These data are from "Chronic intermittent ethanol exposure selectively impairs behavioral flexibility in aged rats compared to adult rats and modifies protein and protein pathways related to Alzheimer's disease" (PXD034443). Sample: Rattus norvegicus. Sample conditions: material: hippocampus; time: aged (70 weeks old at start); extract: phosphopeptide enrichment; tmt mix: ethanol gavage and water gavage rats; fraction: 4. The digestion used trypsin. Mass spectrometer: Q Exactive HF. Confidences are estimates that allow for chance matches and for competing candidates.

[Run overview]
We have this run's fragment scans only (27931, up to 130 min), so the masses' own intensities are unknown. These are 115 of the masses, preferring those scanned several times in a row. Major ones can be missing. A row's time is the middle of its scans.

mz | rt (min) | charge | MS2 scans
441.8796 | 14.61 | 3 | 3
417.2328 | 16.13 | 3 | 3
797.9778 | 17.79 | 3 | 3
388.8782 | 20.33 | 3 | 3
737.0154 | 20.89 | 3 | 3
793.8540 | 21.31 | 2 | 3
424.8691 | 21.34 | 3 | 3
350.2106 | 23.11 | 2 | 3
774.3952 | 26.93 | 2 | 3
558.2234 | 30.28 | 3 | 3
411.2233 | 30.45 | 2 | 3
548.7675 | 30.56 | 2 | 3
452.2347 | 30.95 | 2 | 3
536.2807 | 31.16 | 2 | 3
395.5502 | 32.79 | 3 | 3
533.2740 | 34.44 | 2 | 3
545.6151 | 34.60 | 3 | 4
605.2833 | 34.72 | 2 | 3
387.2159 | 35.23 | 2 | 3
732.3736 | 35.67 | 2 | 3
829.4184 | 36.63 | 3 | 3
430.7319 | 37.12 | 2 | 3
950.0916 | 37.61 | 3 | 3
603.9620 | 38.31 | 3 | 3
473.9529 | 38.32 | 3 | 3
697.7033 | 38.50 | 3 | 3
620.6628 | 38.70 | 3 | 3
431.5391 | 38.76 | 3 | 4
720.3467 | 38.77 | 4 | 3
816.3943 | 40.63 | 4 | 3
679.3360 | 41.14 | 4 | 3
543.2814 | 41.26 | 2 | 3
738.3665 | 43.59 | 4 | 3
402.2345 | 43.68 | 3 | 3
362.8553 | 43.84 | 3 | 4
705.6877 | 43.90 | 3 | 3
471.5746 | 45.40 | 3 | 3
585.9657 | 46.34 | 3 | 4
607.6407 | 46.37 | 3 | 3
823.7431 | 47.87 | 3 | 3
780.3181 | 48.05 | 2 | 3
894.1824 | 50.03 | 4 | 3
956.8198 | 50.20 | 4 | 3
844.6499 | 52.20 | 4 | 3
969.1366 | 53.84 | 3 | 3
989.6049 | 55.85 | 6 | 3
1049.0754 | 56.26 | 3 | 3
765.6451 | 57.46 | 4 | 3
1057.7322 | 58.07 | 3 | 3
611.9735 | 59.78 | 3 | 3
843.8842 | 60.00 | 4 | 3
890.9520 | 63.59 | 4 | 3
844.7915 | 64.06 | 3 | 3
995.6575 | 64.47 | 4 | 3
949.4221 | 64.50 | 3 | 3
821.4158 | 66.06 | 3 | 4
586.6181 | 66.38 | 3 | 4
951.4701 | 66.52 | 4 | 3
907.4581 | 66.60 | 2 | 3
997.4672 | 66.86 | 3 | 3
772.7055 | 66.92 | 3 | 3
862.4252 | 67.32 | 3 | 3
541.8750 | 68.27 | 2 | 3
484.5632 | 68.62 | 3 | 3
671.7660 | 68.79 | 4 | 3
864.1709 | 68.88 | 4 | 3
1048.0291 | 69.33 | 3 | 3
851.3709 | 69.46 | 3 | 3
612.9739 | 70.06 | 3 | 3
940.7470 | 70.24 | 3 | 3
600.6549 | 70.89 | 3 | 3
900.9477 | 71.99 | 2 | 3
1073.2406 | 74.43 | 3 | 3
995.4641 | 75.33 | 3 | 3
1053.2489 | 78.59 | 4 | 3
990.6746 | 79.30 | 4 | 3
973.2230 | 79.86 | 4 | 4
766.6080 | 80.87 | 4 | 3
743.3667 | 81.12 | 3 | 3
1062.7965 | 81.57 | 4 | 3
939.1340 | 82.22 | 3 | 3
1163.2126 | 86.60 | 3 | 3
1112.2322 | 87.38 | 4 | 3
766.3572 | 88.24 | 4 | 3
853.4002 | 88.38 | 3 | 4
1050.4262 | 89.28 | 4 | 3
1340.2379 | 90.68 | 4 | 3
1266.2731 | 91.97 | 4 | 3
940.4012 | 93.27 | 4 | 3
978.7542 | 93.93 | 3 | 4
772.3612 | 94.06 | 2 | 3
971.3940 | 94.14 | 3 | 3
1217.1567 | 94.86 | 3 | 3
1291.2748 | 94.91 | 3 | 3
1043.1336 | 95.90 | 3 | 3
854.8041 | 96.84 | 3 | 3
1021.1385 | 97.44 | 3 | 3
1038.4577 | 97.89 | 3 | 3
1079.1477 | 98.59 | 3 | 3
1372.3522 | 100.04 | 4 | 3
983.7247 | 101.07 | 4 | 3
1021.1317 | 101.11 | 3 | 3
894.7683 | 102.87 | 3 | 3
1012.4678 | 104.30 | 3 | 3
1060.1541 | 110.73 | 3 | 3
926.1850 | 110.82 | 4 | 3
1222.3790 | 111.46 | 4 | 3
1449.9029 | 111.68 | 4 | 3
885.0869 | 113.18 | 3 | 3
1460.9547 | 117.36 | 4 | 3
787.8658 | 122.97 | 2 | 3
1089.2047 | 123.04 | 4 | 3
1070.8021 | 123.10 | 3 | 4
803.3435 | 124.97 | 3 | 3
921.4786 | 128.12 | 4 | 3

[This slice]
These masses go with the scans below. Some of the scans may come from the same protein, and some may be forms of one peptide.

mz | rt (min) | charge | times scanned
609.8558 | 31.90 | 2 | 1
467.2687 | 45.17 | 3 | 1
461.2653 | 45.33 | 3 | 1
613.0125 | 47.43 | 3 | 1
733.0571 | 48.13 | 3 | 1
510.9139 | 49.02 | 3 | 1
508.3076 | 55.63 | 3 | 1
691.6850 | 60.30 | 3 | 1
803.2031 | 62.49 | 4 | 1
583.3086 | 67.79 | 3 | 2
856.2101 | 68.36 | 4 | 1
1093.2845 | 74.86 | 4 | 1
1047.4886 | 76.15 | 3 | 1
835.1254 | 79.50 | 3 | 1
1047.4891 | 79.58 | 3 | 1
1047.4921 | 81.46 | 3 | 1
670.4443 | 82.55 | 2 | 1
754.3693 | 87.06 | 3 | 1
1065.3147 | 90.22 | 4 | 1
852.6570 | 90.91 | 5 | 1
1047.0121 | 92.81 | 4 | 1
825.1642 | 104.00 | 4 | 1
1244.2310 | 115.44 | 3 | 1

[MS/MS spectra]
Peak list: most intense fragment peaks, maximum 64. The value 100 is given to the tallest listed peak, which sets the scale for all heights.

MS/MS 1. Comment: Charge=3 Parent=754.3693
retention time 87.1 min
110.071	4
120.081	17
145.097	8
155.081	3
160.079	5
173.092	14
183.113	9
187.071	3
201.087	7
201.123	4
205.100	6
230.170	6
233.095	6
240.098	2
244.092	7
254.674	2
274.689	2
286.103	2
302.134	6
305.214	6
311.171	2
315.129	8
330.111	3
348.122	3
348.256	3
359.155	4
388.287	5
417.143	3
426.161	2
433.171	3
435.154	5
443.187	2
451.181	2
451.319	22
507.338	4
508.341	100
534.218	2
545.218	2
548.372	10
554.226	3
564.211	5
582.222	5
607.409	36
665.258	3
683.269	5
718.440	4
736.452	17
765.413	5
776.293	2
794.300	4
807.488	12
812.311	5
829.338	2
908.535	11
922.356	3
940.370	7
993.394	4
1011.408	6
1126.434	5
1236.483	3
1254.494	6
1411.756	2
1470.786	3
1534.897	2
Peak annotations:
m/z 120.081: Imm-F
m/z 145.097: int TA-CO
m/z 155.081: int TA-H2O
m/z 173.092: int TA
m/z 183.113: int VT-H2O
m/z 187.071: int AD
m/z 201.087: int AE
m/z 201.123: int VT
m/z 205.100: a2
m/z 233.095: b2
m/z 244.092: int DQ
m/z 254.674: y2^2
m/z 302.134: int TAE
m/z 305.214: cleaved tag
m/z 315.129: int QAD
m/z 330.111: b3-H2O
m/z 348.122: b3
m/z 359.155: int TEQ
m/z 417.143: b4-H2O
m/z 435.154: b4
m/z 443.187: int QADQ
m/z 451.181: int TDSF
m/z 451.319: y1
m/z 508.341: y2
m/z 554.226: a5
m/z 564.211: b5-H2O
m/z 582.222: b5
m/z 607.409: y3
m/z 665.258: b6-H2O
m/z 683.269: b6
m/z 718.440: y4-H2O
m/z 736.452: y4
m/z 794.300: b7-H2O
m/z 807.488: y5
m/z 812.311: b7
m/z 908.535: y6
m/z 922.356: b8-H2O
m/z 940.370: b8
m/z 993.394: b9-H2O
m/z 1011.408: b9
m/z 1126.434: b10
m/z 1236.483: b11-H2O
m/z 1254.494: b11
Sequence: MTDSFTEQADQVTAEVGK(tmtpro) - high

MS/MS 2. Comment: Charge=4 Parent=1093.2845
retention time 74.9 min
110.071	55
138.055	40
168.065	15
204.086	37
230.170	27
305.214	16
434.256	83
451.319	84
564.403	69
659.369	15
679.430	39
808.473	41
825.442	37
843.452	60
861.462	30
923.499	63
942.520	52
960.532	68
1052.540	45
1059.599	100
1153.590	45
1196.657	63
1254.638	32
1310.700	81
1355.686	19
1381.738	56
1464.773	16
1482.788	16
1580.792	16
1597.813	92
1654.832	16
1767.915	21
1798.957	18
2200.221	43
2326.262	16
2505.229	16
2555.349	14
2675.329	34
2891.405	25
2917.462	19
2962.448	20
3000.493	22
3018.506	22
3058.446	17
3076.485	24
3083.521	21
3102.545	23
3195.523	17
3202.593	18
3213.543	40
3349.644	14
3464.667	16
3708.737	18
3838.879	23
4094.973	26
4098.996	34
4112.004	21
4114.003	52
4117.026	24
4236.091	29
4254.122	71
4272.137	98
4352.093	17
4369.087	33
Peak annotations:
m/z 110.071: Imm-H
m/z 305.214: cleaved tag
m/z 434.256: b1
m/z 451.319: y1
m/z 564.403: y2
m/z 659.369: b3
m/z 679.430: y3
m/z 808.473: y4
m/z 843.452: b5-H2O
m/z 861.462: b5
m/z 923.499: y5
m/z 942.520: b6-H2O
m/z 960.532: b6
m/z 1052.540: y6
m/z 1059.599: b7
m/z 1153.590: y7
m/z 1196.657: b8
m/z 1254.638: y8
m/z 1310.700: b9
m/z 1355.686: y9
m/z 1381.738: b10
m/z 1464.773: b11-H2O
m/z 1482.788: b11
m/z 1580.792: b12-NH3
m/z 1597.813: b12
m/z 1654.832: b13
m/z 1767.915: b14
m/z 2200.221: b15
m/z 2326.262: b17-H3PO4
m/z 2505.229: y17-H3PO4
m/z 2675.329: y19-H3PO4
m/z 2891.405: y21-H3PO4
m/z 2917.462: b22-H3PO4
m/z 2962.448: y22-H3PO4
m/z 3018.506: b23-H3PO4
m/z 3076.485: y23-H3PO4
m/z 3213.543: y24-H3PO4
m/z 3349.644: b26-H3PO4
m/z 3464.667: b27-H3PO4
m/z 3708.737: b29-H3PO4
m/z 3838.879: y30-H3PO4
Sequence: (tmtpro)-EPQTTVVHNATDGIK(tmtpro)GS(ph)TESC(cam)NTTTEDEDLK(tmtpro) - low; or (tmtpro)-EPQTTVVHNATDGIK(tmtpro)GSTES(ph)C(cam)NTTTEDEDLK(tmtpro) - low; or (tmtpro)-EPQTTVVHNATDGIK(tmtpro)GST(ph)ESC(cam)NTTTEDEDLK(tmtpro) - very low
Positional isomers that this scan does not fully resolve.

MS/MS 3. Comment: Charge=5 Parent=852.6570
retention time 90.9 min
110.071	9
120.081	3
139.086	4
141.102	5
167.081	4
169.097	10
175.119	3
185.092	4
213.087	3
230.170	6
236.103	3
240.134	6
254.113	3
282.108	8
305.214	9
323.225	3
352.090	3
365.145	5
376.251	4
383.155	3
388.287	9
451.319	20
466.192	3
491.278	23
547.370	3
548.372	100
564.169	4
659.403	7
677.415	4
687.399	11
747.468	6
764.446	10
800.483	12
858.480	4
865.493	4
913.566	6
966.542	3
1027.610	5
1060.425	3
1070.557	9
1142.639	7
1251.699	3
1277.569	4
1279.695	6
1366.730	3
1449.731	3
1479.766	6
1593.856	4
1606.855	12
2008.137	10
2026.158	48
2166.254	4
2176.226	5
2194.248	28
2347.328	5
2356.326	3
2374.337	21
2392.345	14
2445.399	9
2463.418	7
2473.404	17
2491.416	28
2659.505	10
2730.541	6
Peak annotations:
m/z 110.071: Imm-H
m/z 141.102: int PA-CO
m/z 167.081: int PS-H2O
m/z 169.097: int PA
m/z 185.092: int PS
m/z 213.087: int DP
m/z 240.134: int PAA
m/z 305.214: cleaved tag
m/z 376.251: b1
m/z 451.319: y1
m/z 491.278: b2
m/z 548.372: y2
m/z 659.403: y3-H2O
m/z 677.415: y3
m/z 687.399: b4
m/z 747.468: int SNLK(tmtpro)
m/z 764.446: y4
m/z 800.483: b5
m/z 865.493: y5
m/z 913.566: b6
m/z 966.542: y6
m/z 1027.610: b7
m/z 1142.639: b8
m/z 1251.699: a9
m/z 1279.695: b9
m/z 1366.730: b10
m/z 1449.731: y11
m/z 1593.856: b12
m/z 2008.137: b13-H2O
m/z 2026.158: b13
m/z 2166.254: a15
m/z 2176.226: b15-H2O
m/z 2194.248: b15
m/z 2374.337: b17-H3PO4
m/z 2473.404: b18-H3PO4
Sequence: (tmtpro)-ADPVLLNN(deam)HSNLK(tmtpro)PAPT(ph)VPAAPSSPDTTSEPK(tmtpro) - fairly high

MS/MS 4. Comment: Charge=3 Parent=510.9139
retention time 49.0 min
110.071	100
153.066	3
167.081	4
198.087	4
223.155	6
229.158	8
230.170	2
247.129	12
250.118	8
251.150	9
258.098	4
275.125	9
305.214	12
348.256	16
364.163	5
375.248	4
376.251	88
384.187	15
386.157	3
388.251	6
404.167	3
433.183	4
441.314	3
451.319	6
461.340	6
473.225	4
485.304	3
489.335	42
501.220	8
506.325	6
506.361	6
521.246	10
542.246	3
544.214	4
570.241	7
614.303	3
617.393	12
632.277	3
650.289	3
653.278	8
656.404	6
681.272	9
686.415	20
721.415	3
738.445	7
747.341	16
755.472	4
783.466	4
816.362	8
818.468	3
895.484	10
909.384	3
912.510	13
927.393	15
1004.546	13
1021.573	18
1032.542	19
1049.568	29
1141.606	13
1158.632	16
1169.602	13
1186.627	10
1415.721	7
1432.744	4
Peak annotations:
m/z 110.071: Imm-H
m/z 223.155: int HI-CO
m/z 247.129: y2
m/z 251.150: int HI
m/z 275.125: int HH
m/z 305.214: cleaved tag
m/z 348.256: a1
m/z 364.163: int PEH
m/z 376.251: b1
m/z 384.187: y3
m/z 386.157: int EHH-H2O
m/z 404.167: int EHH
m/z 461.340: a2
m/z 489.335: b2
m/z 501.220: int PEHH
m/z 521.246: y4
m/z 614.303: int PEHHI
m/z 617.393: b3
m/z 632.277: y5-H2O
m/z 650.289: y5
m/z 686.415: b4-H3PO4
m/z 747.341: y6
m/z 783.466: b5-H3PO4
m/z 816.362: y7-H3PO4
m/z 912.510: b6-H3PO4
m/z 1049.568: b7-H3PO4
m/z 1186.627: b8-H3PO4
Sequence: (tmtpro)-ALQS(ph)PEHHID - high

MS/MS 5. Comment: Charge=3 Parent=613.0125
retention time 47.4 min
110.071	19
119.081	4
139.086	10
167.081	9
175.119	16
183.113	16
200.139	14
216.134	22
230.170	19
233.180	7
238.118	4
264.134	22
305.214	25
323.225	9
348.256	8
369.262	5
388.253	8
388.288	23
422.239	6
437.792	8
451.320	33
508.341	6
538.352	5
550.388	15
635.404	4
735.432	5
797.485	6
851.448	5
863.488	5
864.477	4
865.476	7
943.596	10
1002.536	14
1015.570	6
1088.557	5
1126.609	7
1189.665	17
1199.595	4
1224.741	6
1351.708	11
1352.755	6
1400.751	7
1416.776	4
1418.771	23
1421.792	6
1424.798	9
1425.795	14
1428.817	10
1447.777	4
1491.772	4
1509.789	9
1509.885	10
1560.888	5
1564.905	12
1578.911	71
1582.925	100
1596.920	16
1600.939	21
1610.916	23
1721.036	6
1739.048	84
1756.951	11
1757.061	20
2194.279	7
Peak annotations:
m/z 110.071: Imm-H
m/z 305.214: cleaved tag
m/z 369.262: b1^2
m/z 437.792: b2^2
m/z 451.320: y1
m/z 550.388: y2
m/z 865.476: y5-H3PO4
m/z 943.596: b3-H3PO4
m/z 1002.536: y6-H3PO4
m/z 1189.665: b5-H3PO4
Sequence: (tmtpro)-K(tmtpro)HS(ph)MDVK(tmtpro) - fairly high

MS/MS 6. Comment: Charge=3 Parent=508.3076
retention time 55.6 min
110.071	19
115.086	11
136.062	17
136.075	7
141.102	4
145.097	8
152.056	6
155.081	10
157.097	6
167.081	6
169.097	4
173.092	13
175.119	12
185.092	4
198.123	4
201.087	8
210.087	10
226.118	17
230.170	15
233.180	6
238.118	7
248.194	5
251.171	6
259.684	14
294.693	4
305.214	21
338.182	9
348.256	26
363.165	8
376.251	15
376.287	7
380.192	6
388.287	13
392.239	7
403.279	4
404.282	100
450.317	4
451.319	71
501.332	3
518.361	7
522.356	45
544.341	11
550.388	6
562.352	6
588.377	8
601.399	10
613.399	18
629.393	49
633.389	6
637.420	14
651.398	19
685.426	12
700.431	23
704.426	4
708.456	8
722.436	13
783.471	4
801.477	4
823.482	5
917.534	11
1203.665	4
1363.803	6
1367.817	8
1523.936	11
Peak annotations:
m/z 145.097: int AT-CO
m/z 155.081: int AT-H2O
m/z 173.092: int AT
m/z 198.123: int PQ-CO
m/z 201.087: int AE
m/z 226.118: int PQ
m/z 305.214: cleaved tag
m/z 376.287: a1
m/z 404.282: b1
m/z 451.319: y1
m/z 501.332: b2
m/z 522.356: y2
m/z 601.399: a3
m/z 629.393: b3
m/z 633.389: y3-H2O
m/z 651.398: y3
m/z 700.431: b4
m/z 704.426: y4-H2O
m/z 722.436: y4
m/z 783.471: b5-H2O
m/z 801.477: b5
m/z 823.482: y5
Sequence: (tmtpro)-VPQATAEAK(tmtpro) - high

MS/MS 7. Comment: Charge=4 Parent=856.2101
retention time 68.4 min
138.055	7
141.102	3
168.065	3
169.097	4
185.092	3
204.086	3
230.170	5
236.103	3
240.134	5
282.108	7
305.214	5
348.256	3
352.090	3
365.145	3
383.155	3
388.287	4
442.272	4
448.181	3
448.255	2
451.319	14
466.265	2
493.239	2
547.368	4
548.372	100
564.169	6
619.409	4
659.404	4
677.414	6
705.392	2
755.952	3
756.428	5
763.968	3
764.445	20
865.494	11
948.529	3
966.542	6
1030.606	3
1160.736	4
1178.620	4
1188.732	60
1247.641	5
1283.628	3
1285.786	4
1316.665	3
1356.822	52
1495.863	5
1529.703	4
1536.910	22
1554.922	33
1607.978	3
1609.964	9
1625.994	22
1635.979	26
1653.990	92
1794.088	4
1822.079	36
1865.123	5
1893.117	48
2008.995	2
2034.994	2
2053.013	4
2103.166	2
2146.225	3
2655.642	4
Against scan 3, the neutral mass is about 837.44 Da lighter. Shared peaks include that scan's y1, y2, y3, y4, y5 and y6. Moved by the same mass: that scan's b12 to 756.428 (b4 here), b13 to 1188.732 (b5 here), b15 to 1356.822 (b7 here).
Peak annotations:
m/z 141.102: int PA-CO
m/z 169.097: int PA
m/z 185.092: int PS
m/z 240.134: int PAA
m/z 305.214: cleaved tag
m/z 352.090: int PSS(ph)
m/z 442.272: b1
m/z 451.319: y1
m/z 466.265: int PAPTV
m/z 548.372: y2
m/z 564.169: int PSS(ph)PD
m/z 659.404: y3-H2O
m/z 677.414: y3
m/z 756.428: b4
m/z 764.445: y4
m/z 865.494: y5
m/z 948.529: y6-H2O
m/z 966.542: y6
m/z 1160.736: a5
m/z 1178.620: y8
m/z 1188.732: b5
m/z 1247.641: y9-H3PO4
m/z 1285.786: b6
m/z 1356.822: b7
m/z 1529.703: y11
m/z 1536.910: b9-H2O
m/z 1554.922: b9
m/z 1625.994: a10
m/z 1635.979: b10-H2O
m/z 1653.990: b10
m/z 1794.088: a12
m/z 1822.079: b12
m/z 1865.123: a13
m/z 1893.117: b13
m/z 2146.225: b16-H3PO4
Sequence: (tmtpro)-HSNLK(tmtpro)PAPTVPAAPSS(ph)PDTTSEPK(tmtpro) - fairly high; or (tmtpro)-HSNLK(tmtpro)PAPTVPAAPS(ph)SPDTTSEPK(tmtpro) - very low
Positional isomers that this scan does not fully resolve.

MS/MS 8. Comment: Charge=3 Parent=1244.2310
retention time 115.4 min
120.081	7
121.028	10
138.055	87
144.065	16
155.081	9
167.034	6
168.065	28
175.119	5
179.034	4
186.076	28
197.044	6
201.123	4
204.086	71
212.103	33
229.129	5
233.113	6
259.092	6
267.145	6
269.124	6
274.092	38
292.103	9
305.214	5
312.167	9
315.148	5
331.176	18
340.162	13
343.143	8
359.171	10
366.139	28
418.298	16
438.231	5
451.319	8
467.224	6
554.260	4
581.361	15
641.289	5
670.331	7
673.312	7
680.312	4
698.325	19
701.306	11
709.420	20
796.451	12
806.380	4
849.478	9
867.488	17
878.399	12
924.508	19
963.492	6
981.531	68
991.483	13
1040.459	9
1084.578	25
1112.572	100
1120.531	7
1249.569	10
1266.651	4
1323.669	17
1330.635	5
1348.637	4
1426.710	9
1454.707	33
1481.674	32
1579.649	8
Peak annotations:
m/z 120.081: Imm-F
m/z 212.103: int PGG
m/z 233.113: y2
m/z 269.124: int PGGG
m/z 305.214: cleaved tag
m/z 340.162: int PGGGA
m/z 343.143: int GGMP
m/z 359.171: int PGGF
m/z 418.298: b1
m/z 467.224: int PPSGGA
m/z 581.361: b2
m/z 709.420: b3
m/z 796.451: b4
m/z 849.478: b5-H2O
m/z 867.488: b5
m/z 924.508: b6
m/z 981.531: b7
m/z 1084.578: a8
m/z 1112.572: b8
m/z 1266.651: b10
m/z 1323.669: b11
m/z 1426.710: a12
m/z 1454.707: b12
m/z 1481.674: y16-H3PO4
m/z 1579.649: y16
Sequence: (tmtpro)-LYQSAGGMPGGMPGGFPGGGAPPSGGASS(ph)GPTIEEVD - very low; or (tmtpro)-LYQSAGGMPGGMPGGFPGGGAPPSGGAS(ph)SGPTIEEVD - very low; or (tmtpro)-LYQSAGGMPGGMPGGFPGGGAPPS(ph)GGASSGPTIEEVD - very low; or (tmtpro)-LYQSAGGMPGGMPGGFPGGGAPPSGGASSGPT(ph)IEEVD - very low
Positional isomers that this scan does not fully resolve.

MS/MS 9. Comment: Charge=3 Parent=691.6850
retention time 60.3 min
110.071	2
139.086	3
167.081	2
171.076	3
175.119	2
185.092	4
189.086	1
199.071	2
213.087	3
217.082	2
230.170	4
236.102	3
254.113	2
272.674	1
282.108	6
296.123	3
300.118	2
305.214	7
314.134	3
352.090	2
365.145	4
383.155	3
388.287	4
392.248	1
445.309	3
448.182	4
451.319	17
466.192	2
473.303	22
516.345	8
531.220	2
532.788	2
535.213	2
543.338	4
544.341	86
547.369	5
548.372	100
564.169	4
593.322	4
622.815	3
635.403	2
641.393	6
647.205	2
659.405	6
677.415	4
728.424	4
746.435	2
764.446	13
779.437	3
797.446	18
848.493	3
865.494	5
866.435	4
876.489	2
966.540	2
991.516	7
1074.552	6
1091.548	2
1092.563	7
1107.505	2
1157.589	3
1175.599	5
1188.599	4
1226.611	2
Against scan 7, this peptide measures about 1348.78 Da lighter. Recurring here: that scan's y1, y2, y3, y4, y5 and y6. Moved by the same mass: scan 7's b12 to 473.303 (b2 here), b13 to 544.341 (b3 here).
Peak annotations:
m/z 167.081: int PS-H2O
m/z 171.076: int TS-H2O
m/z 185.092: int PS
m/z 189.086: int TS
m/z 199.071: int DT-H2O
m/z 213.087: int PD
m/z 217.082: int DT
m/z 296.123: int PDT-H2O
m/z 305.214: cleaved tag
m/z 314.134: int PDT
m/z 352.090: int PSS(ph)
m/z 445.309: a2
m/z 451.319: y1
m/z 473.303: b2
m/z 516.345: a3
m/z 544.341: b3
m/z 548.372: y2
m/z 564.169: int PSS(ph)PD
m/z 641.393: b4
m/z 659.405: y3-H2O
m/z 677.415: y3
m/z 728.424: b5
m/z 746.435: y4-H2O
m/z 764.446: y4
m/z 797.446: b6-H3PO4
m/z 865.494: y5
m/z 966.540: y6
m/z 1107.505: b8
Sequence: (tmtpro)-PAAPSS(ph)PDTTSEPK(tmtpro) - high

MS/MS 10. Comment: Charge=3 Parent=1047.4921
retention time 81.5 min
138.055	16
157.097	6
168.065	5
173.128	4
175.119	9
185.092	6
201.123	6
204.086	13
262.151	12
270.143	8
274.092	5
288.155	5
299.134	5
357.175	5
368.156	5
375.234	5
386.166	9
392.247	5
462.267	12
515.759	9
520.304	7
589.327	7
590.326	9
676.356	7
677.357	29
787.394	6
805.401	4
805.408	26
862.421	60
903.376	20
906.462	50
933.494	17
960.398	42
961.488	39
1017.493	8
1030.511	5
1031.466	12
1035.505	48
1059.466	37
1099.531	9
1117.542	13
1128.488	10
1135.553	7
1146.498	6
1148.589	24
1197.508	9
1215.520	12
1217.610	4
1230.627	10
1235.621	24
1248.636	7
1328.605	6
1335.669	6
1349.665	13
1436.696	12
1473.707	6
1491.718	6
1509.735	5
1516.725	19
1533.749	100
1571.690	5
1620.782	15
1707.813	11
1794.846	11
Peak annotations:
m/z 157.097: int GV
m/z 173.128: int SL-CO
m/z 175.119: y1
m/z 185.092: int SP
m/z 201.123: int SL
m/z 262.151: y2
m/z 270.143: int SSL-H2O
m/z 288.155: int SSL
m/z 299.134: int PSN
m/z 375.234: y3
m/z 386.166: int SPSN
m/z 392.247: b1
m/z 462.267: y4
m/z 520.304: b2
m/z 589.327: b3-H3PO4
m/z 590.326: y5
m/z 676.356: b4-H3PO4
m/z 677.357: y6
m/z 805.401: b5-H3PO4
m/z 805.408: y7
m/z 862.421: b6-H3PO4
m/z 903.376: b5
m/z 906.462: y8
m/z 960.398: b6
m/z 961.488: b7-H3PO4
m/z 1017.493: y9-H2O
m/z 1031.466: a7
m/z 1035.505: y9
m/z 1059.466: b7
m/z 1128.488: b8-H2O
m/z 1135.553: b9-H3PO4
m/z 1146.498: b8
m/z 1148.589: y10
m/z 1215.520: b9-H2O
m/z 1217.610: y11-H2O
m/z 1235.621: y11
m/z 1248.636: b10-H3PO4
m/z 1328.605: b10-H2O
m/z 1335.669: b11-H3PO4
m/z 1349.665: y12
m/z 1436.696: y13
m/z 1509.735: b13-H3PO4
m/z 1516.725: y14-NH3
m/z 1533.749: y14
m/z 1620.782: y15
m/z 1707.813: y16
m/z 1794.846: y17
Sequence: (tmtpro)-SQS(ph)SEGVSSLSSSPSNSLETQSQSLSR - medium; or (tmtpro)-SQSS(ph)EGVSSLSSSPSNSLETQSQSLSR - very low
Positional isomers that this scan does not fully resolve.

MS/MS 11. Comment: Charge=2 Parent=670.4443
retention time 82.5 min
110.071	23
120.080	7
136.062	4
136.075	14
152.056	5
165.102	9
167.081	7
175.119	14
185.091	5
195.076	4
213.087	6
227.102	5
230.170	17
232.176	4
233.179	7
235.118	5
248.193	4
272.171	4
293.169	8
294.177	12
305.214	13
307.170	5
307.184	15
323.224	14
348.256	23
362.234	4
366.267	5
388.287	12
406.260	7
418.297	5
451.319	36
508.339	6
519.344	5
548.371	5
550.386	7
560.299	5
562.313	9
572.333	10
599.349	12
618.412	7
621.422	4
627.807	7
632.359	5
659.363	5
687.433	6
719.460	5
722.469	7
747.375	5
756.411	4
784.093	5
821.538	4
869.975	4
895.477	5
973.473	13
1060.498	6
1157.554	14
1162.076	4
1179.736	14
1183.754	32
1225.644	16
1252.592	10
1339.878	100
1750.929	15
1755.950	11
Peak annotations:
m/z 305.214: cleaved tag
m/z 406.260: b1
m/z 451.319: y1
m/z 508.339: y2
m/z 519.344: b2
m/z 618.412: b3
m/z 621.422: y3
m/z 719.460: b4
m/z 722.469: y4
m/z 821.538: y5
m/z 1339.878: precursor
Sequence: (tmtpro)-TLVTLGK(tmtpro) - fairly high

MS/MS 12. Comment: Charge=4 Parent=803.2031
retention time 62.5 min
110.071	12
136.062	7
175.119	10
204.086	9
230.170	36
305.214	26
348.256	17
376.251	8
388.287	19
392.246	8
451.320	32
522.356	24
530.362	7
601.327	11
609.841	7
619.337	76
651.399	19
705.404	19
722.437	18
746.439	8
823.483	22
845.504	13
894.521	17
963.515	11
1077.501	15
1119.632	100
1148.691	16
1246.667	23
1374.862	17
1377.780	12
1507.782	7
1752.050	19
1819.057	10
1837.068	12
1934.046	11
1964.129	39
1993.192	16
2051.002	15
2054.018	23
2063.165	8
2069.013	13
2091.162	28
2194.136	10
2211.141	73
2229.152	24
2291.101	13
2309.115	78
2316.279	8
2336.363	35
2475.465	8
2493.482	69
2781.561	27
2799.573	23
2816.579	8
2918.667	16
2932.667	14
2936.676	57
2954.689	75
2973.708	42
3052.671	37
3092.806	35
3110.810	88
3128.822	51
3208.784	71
Compared with scan 6, the neutral mass is about 1686.88 Da heavier. The peaks in common include that scan's y1, y2, y3, y4 and y5. Moved by the same mass: scan 6's b1 to 2091.162 (b11 here), b3 to 2316.279 (b13 here).
Peak annotations:
m/z 305.214: cleaved tag
m/z 392.246: b1
m/z 451.320: y1
m/z 522.356: y2
m/z 619.337: b4-H3PO4
m/z 651.399: y3
m/z 705.404: y4-NH3
m/z 722.437: y4
m/z 746.439: int K(tmtpro)PDT
m/z 823.483: y5
m/z 845.504: int PDTK(tmtpro)V
m/z 894.521: y6
m/z 1119.632: y8
m/z 1148.691: b6-H3PO4
m/z 1246.667: b6
m/z 1752.050: y11
m/z 1964.129: y13
m/z 1993.192: b11-H3PO4
m/z 2063.165: a11
m/z 2091.162: b11
m/z 2316.279: b13
m/z 2475.465: y15-H2O
m/z 2493.482: y15
Sequence: (tmtpro)-SASS(ph)PK(tmtpro)PDTK(tmtpro)VPQATAEAK(tmtpro) - low; or (tmtpro)-SAS(ph)SPK(tmtpro)PDTK(tmtpro)VPQATAEAK(tmtpro) - low
Positional isomers that this scan does not fully resolve.

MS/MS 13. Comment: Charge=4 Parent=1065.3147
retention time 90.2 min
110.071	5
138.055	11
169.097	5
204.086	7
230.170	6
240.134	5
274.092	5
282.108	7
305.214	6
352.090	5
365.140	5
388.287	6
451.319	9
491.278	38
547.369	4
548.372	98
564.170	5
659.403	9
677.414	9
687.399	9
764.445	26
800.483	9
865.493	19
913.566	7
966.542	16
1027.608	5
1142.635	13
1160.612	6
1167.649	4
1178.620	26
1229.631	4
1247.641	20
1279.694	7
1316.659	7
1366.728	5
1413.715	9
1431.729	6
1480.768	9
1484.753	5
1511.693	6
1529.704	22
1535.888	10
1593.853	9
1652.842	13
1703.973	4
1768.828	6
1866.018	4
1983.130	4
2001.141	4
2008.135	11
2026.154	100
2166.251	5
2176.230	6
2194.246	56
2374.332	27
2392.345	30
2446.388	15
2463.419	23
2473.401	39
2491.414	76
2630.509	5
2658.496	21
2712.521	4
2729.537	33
Relative to scan 3, the neutral mass is about 1.02 Da lighter. Shared peaks include scan 3's b6, b7, y1, y2, y3, y4, y5 and y6.
Peak annotations:
m/z 110.071: Imm-H
m/z 169.097: int PA
m/z 240.134: int PAA
m/z 305.214: cleaved tag
m/z 352.090: int PSS(ph)
m/z 451.319: y1
m/z 491.278: b2
m/z 548.372: y2
m/z 564.170: int PSS(ph)PD
m/z 659.403: y3-H2O
m/z 677.414: y3
m/z 687.399: b4
m/z 764.445: y4
m/z 800.483: b5
m/z 865.493: y5
m/z 913.566: b6
m/z 966.542: y6
m/z 1027.608: b7
m/z 1160.612: y8-H2O
m/z 1178.620: y8
m/z 1247.641: y9-H3PO4
m/z 1431.729: y11-H3PO4
m/z 1511.693: y11-H2O
m/z 1529.704: y11
m/z 1768.828: y14
m/z 2008.135: b13-NH3
m/z 2176.230: b15-NH3
m/z 2374.332: b17-NH3
m/z 2473.401: b18-NH3
m/z 2630.509: a20
m/z 2658.496: b20
m/z 2712.521: b21-NH3
m/z 2729.537: b21
Sequence: (tmtpro)-ADPVLLNNHSNLK(tmtpro)PAPTVPAAPSS(ph)PDTTSEPK(tmtpro) - fairly high

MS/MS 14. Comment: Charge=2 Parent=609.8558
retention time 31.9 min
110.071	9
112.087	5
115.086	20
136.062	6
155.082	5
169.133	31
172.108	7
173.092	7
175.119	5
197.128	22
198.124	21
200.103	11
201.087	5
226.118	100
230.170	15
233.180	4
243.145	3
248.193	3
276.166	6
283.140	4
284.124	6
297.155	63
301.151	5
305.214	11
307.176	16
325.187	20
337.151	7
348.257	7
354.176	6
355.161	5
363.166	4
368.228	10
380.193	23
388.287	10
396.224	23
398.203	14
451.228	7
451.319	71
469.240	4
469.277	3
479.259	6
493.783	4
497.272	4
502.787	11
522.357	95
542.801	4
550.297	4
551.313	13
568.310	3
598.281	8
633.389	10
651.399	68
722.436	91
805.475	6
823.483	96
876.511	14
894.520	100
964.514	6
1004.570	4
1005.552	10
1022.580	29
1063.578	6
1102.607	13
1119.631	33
Compared with scan 6, this peptide measures about 304.20 Da lighter. Shared peaks include scan 6's y1, y2, y3, y4 and y5. Shifted by that mass: scan 6's b2 to 197.128, b3 to 325.187, b4 to 396.224, b5 to 497.272.
Peak annotations:
m/z 155.082: int AT-H2O
m/z 169.133: a2
m/z 172.108: int QA-CO
m/z 173.092: int AT
m/z 197.128: b2
m/z 198.124: int PQ-CO
m/z 200.103: int QA
m/z 201.087: int AE
m/z 226.118: int PQ
m/z 283.140: int QAT-H2O
m/z 297.155: int PQA
m/z 301.151: int QAT
m/z 305.214: cleaved tag
m/z 307.176: b3-H2O
m/z 325.187: b3
m/z 368.228: a4
m/z 396.224: b4
m/z 398.203: int PQAT
m/z 451.319: y1
m/z 469.240: int PQATA
m/z 469.277: a5
m/z 479.259: b5-H2O
m/z 497.272: b5
m/z 502.787: y7-H2O^2
m/z 522.357: y2
m/z 550.297: b6-H2O
m/z 551.313: y8-H2O^2
m/z 568.310: b6
m/z 598.281: int PQATAE
m/z 633.389: y3-H2O
m/z 651.399: y3
m/z 722.436: y4
m/z 805.475: y5-H2O
m/z 823.483: y5
m/z 876.511: y6-H2O
m/z 894.520: y6
m/z 1004.570: y7-H2O
m/z 1005.552: y7-NH3
m/z 1022.580: y7
m/z 1102.607: y8-NH3
m/z 1119.631: y8
Sequence: VPQATAEAK(tmtpro) - high

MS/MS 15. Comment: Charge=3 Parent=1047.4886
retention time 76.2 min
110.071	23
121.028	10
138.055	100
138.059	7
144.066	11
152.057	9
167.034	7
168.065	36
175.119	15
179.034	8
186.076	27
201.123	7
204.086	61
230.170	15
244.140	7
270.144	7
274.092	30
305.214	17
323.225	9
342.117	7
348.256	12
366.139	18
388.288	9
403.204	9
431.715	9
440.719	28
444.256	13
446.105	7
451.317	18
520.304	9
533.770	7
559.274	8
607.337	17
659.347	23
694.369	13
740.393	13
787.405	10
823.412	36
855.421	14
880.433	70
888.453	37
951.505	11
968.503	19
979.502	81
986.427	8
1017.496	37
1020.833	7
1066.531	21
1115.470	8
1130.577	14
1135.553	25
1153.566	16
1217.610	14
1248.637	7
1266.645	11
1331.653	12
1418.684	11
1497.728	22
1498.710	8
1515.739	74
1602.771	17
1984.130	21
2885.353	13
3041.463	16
Peak annotations:
m/z 175.119: y1
m/z 201.123: int SL
m/z 244.140: y2-H3PO4
m/z 305.214: cleaved tag
m/z 342.117: y2
m/z 444.256: y4-H3PO4
m/z 520.304: b2
m/z 607.337: b3
m/z 659.347: y6-H3PO4
m/z 694.369: b4
m/z 787.405: y7-H3PO4
m/z 823.412: b5
m/z 880.433: b6
m/z 888.453: y8-H3PO4
m/z 951.505: a7
m/z 979.502: b7
m/z 986.427: y8
m/z 1017.496: y9-H3PO4
m/z 1066.531: b8
m/z 1115.470: y9
m/z 1130.577: y10-H3PO4
m/z 1135.553: b9-H2O
m/z 1153.566: b9
m/z 1217.610: y11-H3PO4
m/z 1248.637: b10-H2O
m/z 1266.645: b10
m/z 1331.653: y12-H3PO4
m/z 1418.684: y13-H3PO4
m/z 1515.739: y14-H3PO4
m/z 1602.771: y15-H3PO4
Sequence: (tmtpro)-SQSSEGVSSLSSSPSNSLETQSQSLS(ph)R - high

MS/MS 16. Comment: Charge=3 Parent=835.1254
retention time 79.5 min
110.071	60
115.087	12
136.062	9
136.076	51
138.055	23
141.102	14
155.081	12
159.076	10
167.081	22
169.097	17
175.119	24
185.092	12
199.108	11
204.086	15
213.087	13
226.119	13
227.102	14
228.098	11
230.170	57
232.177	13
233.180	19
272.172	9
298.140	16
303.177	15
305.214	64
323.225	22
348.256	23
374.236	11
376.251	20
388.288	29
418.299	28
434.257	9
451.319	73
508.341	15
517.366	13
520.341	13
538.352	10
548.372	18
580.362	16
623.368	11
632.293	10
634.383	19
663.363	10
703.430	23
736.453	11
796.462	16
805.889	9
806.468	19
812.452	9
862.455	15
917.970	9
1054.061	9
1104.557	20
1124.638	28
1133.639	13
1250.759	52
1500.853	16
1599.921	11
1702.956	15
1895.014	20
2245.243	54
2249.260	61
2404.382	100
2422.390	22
Peak annotations:
m/z 136.076: Imm-Y
m/z 305.214: cleaved tag
m/z 418.299: b1
m/z 451.319: y1
m/z 517.366: b2
m/z 520.341: y2-H3PO4
m/z 634.383: y3-H3PO4
m/z 663.363: int DK(tmtpro)D
m/z 703.430: b4
m/z 806.468: y5-H3PO4
m/z 1250.759: b6
m/z 1500.853: b8
m/z 1599.921: b9
m/z 1702.956: y10-H3PO4
Sequence: (tmtpro)-IVADK(tmtpro)DYSVTANS(ph)K(tmtpro) - fairly high; or (tmtpro)-IVADK(tmtpro)DYSVT(ph)ANSK(tmtpro) - very low
Positional isomers that this scan does not fully resolve.

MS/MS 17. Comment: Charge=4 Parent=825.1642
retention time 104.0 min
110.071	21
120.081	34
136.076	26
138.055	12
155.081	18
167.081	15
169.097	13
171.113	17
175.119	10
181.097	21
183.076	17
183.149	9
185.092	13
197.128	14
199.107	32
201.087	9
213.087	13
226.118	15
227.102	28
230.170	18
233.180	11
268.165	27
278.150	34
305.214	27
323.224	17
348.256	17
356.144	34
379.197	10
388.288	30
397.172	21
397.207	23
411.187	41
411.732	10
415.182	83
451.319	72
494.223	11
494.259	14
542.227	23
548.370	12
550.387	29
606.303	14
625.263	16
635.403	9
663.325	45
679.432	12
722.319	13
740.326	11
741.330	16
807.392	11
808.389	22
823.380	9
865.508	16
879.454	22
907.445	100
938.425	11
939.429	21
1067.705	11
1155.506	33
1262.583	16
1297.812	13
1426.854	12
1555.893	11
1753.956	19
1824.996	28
Peak annotations:
m/z 120.081: Imm-F
m/z 305.214: cleaved tag
m/z 356.144: int PEE
m/z 451.319: y1
m/z 550.387: y2
m/z 606.303: b3
m/z 663.325: b4
m/z 679.432: y3
m/z 865.508: y4
m/z 879.454: a6
m/z 907.445: b6
m/z 1262.583: b9
m/z 1297.812: y5
m/z 1426.854: y6
m/z 1555.893: y7
m/z 1753.956: y9-H3PO4
m/z 1824.996: y10-H3PO4
Sequence: (tmtpro)-DGEGPFPEEIAT(ph)DEEK(tmtpro)WEVK(tmtpro) - high

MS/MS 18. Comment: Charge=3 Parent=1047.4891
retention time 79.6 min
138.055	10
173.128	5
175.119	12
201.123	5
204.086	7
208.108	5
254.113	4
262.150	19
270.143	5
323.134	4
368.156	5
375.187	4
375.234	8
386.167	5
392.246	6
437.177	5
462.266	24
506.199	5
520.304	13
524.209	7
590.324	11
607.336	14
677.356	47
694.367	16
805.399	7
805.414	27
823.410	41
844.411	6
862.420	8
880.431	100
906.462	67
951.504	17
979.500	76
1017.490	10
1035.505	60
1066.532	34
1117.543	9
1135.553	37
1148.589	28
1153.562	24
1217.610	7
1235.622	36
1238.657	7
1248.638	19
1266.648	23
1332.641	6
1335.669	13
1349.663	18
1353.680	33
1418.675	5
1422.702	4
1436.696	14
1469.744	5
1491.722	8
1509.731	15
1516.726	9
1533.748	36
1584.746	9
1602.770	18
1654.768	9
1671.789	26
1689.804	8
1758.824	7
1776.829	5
The same precursor as scan 15, but 3 min later. A modification may sit on another residue here, which would move the fragments between the two sites. Recurring here: scan 15's b4, b5, b6, b7, b8, b9, b10 and y1.
Peak annotations:
m/z 173.128: int SL-CO
m/z 175.119: y1
m/z 201.123: int SL
m/z 262.150: y2
m/z 375.187: int SSLS
m/z 375.234: y3
m/z 386.167: int PSNS
m/z 392.246: b1
m/z 462.266: y4
m/z 520.304: b2
m/z 590.324: y5
m/z 607.336: b3
m/z 677.356: y6
m/z 694.367: b4
m/z 805.399: b5-H2O
m/z 805.414: y7
m/z 823.410: b5
m/z 862.420: b6-H2O
m/z 880.431: b6
m/z 906.462: y8
m/z 951.504: a7
m/z 979.500: b7
m/z 1017.490: y9-H2O
m/z 1035.505: y9
m/z 1066.532: b8
m/z 1135.553: b9-H2O
m/z 1148.589: y10
m/z 1153.562: b9
m/z 1217.610: y11-H2O
m/z 1235.622: y11
m/z 1238.657: a10
m/z 1248.638: b10-H2O
m/z 1266.648: b10
m/z 1332.641: y12-NH3
m/z 1335.669: b11-H2O
m/z 1349.663: y12
m/z 1353.680: b11
m/z 1418.675: y13-H2O
m/z 1422.702: b12-H2O
m/z 1436.696: y13
m/z 1509.731: b13-H3PO4
m/z 1516.726: y14-NH3
m/z 1533.748: y14
m/z 1602.770: y15-H3PO4
m/z 1689.804: y16-H3PO4
m/z 1776.829: y17-H3PO4
Sequence: (tmtpro)-SQSSEGVSSLSSS(ph)PSNSLETQSQSLSR - fairly high; or (tmtpro)-SQSSEGVSSLSS(ph)SPSNSLETQSQSLSR - very low
Positional isomers that this scan does not fully resolve.

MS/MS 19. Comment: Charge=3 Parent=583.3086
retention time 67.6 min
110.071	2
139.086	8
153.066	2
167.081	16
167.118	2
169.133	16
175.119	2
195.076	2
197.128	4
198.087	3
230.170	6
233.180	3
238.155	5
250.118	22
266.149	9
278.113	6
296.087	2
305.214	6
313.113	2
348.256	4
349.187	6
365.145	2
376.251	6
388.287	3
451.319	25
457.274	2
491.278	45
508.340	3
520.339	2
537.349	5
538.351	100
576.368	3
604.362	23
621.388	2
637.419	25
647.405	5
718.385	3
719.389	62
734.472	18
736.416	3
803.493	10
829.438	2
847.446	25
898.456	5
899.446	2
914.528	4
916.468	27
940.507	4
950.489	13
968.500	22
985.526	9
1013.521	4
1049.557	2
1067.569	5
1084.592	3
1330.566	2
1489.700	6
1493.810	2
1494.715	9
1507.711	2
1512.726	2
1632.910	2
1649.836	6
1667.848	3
Peak annotations:
m/z 169.133: int PV-CO
m/z 197.128: int PV
m/z 305.214: cleaved tag
m/z 348.256: a1
m/z 376.251: b1
m/z 451.319: y1
m/z 491.278: b2
m/z 520.339: y2-H2O
m/z 538.351: y2
m/z 576.368: a3
m/z 604.362: b3
m/z 637.419: y3
m/z 719.389: b4
m/z 734.472: y4
m/z 803.493: y5-H3PO4
m/z 829.438: b5-H2O
m/z 847.446: b5
m/z 916.468: b6-H3PO4
m/z 1013.521: b7-H3PO4
Sequence: (tmtpro)-ADIDQS(ph)PVSK(tmtpro) - high

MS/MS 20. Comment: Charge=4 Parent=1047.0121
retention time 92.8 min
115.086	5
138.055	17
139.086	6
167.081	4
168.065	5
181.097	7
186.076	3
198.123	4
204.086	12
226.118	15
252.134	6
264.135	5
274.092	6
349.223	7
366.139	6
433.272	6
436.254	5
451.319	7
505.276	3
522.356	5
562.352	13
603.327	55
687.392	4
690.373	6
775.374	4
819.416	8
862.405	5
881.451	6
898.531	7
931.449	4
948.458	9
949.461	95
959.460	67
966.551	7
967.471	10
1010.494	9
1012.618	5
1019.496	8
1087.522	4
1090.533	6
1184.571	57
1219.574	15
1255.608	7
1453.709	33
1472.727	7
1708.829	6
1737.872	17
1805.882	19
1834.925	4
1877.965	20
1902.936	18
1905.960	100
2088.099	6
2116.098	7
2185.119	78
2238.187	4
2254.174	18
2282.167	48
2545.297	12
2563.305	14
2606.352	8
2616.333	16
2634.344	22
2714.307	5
Peak annotations:
m/z 198.123: int PQ-CO
m/z 226.118: int PQ
m/z 433.272: b1
m/z 603.327: y5
m/z 690.373: b3
m/z 775.374: y7
m/z 819.416: b4
m/z 862.405: y8
m/z 948.458: b5
m/z 959.460: y9
m/z 1019.496: b6
m/z 1087.522: y10
m/z 1090.533: b7
m/z 1184.571: y11
m/z 1219.574: b8
m/z 1255.608: y12
m/z 1453.709: y14
m/z 1472.727: b10
m/z 1708.829: y17
m/z 1737.872: b13
m/z 1805.882: y18
m/z 1834.925: b14
m/z 1877.965: a15
m/z 1902.936: y19
m/z 1905.960: b15
m/z 2088.099: a17
m/z 2116.098: b17
m/z 2185.119: b18-H3PO4
m/z 2282.167: b19-H3PO4
m/z 2563.305: b22-H3PO4
m/z 2634.344: b23-H3PO4
m/z 2714.307: b23-H2O
Sequence: (tmtpro)-QQEEEAAEPRPPAPAPLS(ph)PPPSAPTAPQPSGDPLMSR - high

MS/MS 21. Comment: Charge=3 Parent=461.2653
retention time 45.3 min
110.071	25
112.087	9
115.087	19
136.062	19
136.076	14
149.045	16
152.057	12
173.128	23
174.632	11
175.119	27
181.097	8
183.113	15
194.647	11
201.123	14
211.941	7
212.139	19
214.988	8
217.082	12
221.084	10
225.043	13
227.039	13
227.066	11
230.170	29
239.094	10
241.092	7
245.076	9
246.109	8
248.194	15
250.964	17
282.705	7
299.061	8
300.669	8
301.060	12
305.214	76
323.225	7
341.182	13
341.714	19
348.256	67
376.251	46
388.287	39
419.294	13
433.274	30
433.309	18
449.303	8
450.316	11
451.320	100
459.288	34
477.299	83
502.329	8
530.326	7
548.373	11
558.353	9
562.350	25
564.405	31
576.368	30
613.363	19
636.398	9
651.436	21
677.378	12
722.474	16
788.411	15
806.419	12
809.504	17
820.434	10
Peak annotations:
m/z 305.214: cleaved tag
m/z 348.256: a1
m/z 376.251: b1
m/z 433.309: y1-H2O
m/z 449.303: a2
m/z 451.320: y1
m/z 459.288: b2-H2O
m/z 477.299: b2
m/z 548.373: a3
m/z 558.353: b3-H2O
m/z 562.350: y2
m/z 576.368: b3
m/z 677.378: y3
m/z 788.411: y4-H2O
m/z 806.419: y4
m/z 820.434: b5
Sequence: (tmtpro)-ATVEDE(-h2o)K(tmtpro) - fairly high

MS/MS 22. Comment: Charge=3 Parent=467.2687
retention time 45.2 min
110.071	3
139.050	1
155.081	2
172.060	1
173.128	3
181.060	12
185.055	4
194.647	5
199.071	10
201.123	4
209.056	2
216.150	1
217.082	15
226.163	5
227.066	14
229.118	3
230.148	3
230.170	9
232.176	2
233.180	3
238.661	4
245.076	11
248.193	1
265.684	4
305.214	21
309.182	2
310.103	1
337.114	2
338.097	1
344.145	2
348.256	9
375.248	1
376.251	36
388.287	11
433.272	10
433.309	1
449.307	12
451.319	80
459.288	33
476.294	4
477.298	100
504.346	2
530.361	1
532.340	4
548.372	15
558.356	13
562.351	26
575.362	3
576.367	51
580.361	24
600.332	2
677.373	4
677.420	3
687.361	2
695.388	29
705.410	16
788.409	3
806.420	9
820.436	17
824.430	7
Compared with scan 21, this peptide measures about 18.01 Da heavier. Recurring here: scan 21's b1, b2, b3, b5 and y1. Moved by the same mass: that scan's y2 to 580.361, y3 to 695.388, y4 to 824.430.
Peak annotations:
m/z 173.128: int TV-CO
m/z 201.123: int TV
m/z 217.082: int ED-CO
m/z 226.163: y1^2
m/z 227.066: int ED-H2O
m/z 229.118: int VE
m/z 245.076: int ED
m/z 305.214: cleaved tag
m/z 344.145: int VED
m/z 348.256: a1
m/z 376.251: b1
m/z 433.309: y1-H2O
m/z 449.307: a2
m/z 451.319: y1
m/z 459.288: b2-H2O
m/z 477.298: b2
m/z 548.372: a3
m/z 558.356: b3-H2O
m/z 562.351: y2-H2O
m/z 576.367: b3
m/z 580.361: y2
m/z 677.373: y3-H2O
m/z 695.388: y3
m/z 705.410: b4
m/z 806.420: y4-H2O
m/z 820.436: b5
m/z 824.430: y4
Sequence: (tmtpro)-ATVEDEK(tmtpro) - high

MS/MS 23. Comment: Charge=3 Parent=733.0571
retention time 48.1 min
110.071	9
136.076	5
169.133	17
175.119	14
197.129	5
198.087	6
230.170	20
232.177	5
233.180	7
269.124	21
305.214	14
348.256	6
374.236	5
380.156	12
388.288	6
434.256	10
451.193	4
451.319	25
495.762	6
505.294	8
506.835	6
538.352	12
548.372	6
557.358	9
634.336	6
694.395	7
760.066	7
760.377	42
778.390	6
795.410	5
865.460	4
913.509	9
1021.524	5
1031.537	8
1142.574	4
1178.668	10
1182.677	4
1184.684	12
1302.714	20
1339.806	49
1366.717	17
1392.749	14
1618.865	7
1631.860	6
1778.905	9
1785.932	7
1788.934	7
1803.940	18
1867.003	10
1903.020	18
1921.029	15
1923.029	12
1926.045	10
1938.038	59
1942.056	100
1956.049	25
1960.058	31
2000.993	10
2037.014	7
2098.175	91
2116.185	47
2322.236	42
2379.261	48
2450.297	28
Peak annotations:
m/z 305.214: cleaved tag
m/z 434.256: b1
m/z 451.319: y1
m/z 505.294: b2
m/z 506.835: y3^2
m/z 557.358: y4^2
m/z 634.336: b3
m/z 760.377: b5-H3PO4
m/z 1339.806: y6
Sequence: (tmtpro)-EAEGS(ph)PETEK(tmtpro)K(tmtpro) - fairly high

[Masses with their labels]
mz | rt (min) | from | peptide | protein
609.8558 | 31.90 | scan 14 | VPQATAEAK(tmtpro) | Cend1
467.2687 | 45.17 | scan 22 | (tmtpro)-ATVEDEK(tmtpro) | Hspa8
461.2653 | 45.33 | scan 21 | (tmtpro)-ATVEDE(-h2o)K(tmtpro) | Hspa8
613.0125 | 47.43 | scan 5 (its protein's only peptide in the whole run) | (tmtpro)-K(tmtpro)HS(ph)MDVK(tmtpro) | Pde8a (rests on one peptide)
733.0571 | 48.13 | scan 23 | (tmtpro)-EAEGS(ph)PETEK(tmtpro)K(tmtpro) | Palm3
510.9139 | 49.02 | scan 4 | (tmtpro)-ALQS(ph)PEHHID | Ctnnd2
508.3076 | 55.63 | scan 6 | (tmtpro)-VPQATAEAK(tmtpro) | Cend1
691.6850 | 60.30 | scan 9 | (tmtpro)-PAAPSS(ph)PDTTSEPK(tmtpro) | Cend1
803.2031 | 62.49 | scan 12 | (tmtpro)-SASS(ph)PK(tmtpro)PDTK(tmtpro)VPQATAEAK(tmtpro) (site uncertain) | Cend1
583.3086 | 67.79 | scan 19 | (tmtpro)-ADIDQS(ph)PVSK(tmtpro) | Ppig
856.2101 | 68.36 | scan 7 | (tmtpro)-HSNLK(tmtpro)PAPTVPAAPSS(ph)PDTTSEPK(tmtpro) (site uncertain) | Cend1
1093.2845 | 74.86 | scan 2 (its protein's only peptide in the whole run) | (tmtpro)-EPQTTVVHNATDGIK(tmtpro)GS(ph)TESC(cam)NTTTEDEDLK(tmtpro) (site uncertain) | Camk2g (rests on one peptide)
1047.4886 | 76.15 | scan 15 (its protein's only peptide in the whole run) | (tmtpro)-SQSSEGVSSLSSSPSNSLETQSQSLS(ph)R | Ube4b (rests on one peptide)
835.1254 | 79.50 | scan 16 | (tmtpro)-IVADK(tmtpro)DYSVTANS(ph)K(tmtpro) (site uncertain) | Ldhb
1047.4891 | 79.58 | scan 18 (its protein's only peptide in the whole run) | (tmtpro)-SQSSEGVSSLSSS(ph)PSNSLETQSQSLSR (site uncertain) | Ube4b (rests on one peptide)
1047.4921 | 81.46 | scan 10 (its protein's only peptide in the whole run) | (tmtpro)-SQS(ph)SEGVSSLSSSPSNSLETQSQSLSR (site uncertain) | Ube4b (rests on one peptide)
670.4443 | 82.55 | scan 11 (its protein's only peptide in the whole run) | (tmtpro)-TLVTLGK(tmtpro) | Pdk3 (rests on one peptide)
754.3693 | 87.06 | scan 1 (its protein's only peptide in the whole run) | MTDSFTEQADQVTAEVGK(tmtpro) | Qdpr (rests on one peptide)
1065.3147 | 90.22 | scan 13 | (tmtpro)-ADPVLLNNHSNLK(tmtpro)PAPTVPAAPSS(ph)PDTTSEPK(tmtpro) | Cend1
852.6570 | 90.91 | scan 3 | (tmtpro)-ADPVLLNN(deam)HSNLK(tmtpro)PAPT(ph)VPAAPSSPDTTSEPK(tmtpro) | Cend1
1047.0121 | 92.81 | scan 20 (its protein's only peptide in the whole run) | (tmtpro)-QQEEEAAEPRPPAPAPLS(ph)PPPSAPTAPQPSGDPLMSR | Ppp1r18 (rests on one peptide)
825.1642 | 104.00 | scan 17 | (tmtpro)-DGEGPFPEEIAT(ph)DEEK(tmtpro)WEVK(tmtpro) | Palm3
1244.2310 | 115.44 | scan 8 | (tmtpro)-LYQSAGGMPGGMPGGFPGGGAPPSGGASS(ph)GPTIEEVD (site uncertain) | Hspa8

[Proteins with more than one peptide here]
- Scans 3, 6, 7, 9, 12, 13 and 14: 5 peptides of Cell cycle exit and neuronal differentiation protein 1 (Cend1, Q5FVI4). These scans cover residues 7-25 and 67-98 of its 149 residues.
- Scans 8, 21 and 22: 2 peptides of Heat shock cognate 71 kDa protein (Hspa8, P63018). These scans cover residues 551-557 and 610-646 of its 646 residues.
- Scans 17 and 23: 2 peptides of RCG51505, isoform CRA_a (Palm3, A6IYB5). These scans cover residues 450-469 and 499-509 of its 733 residues.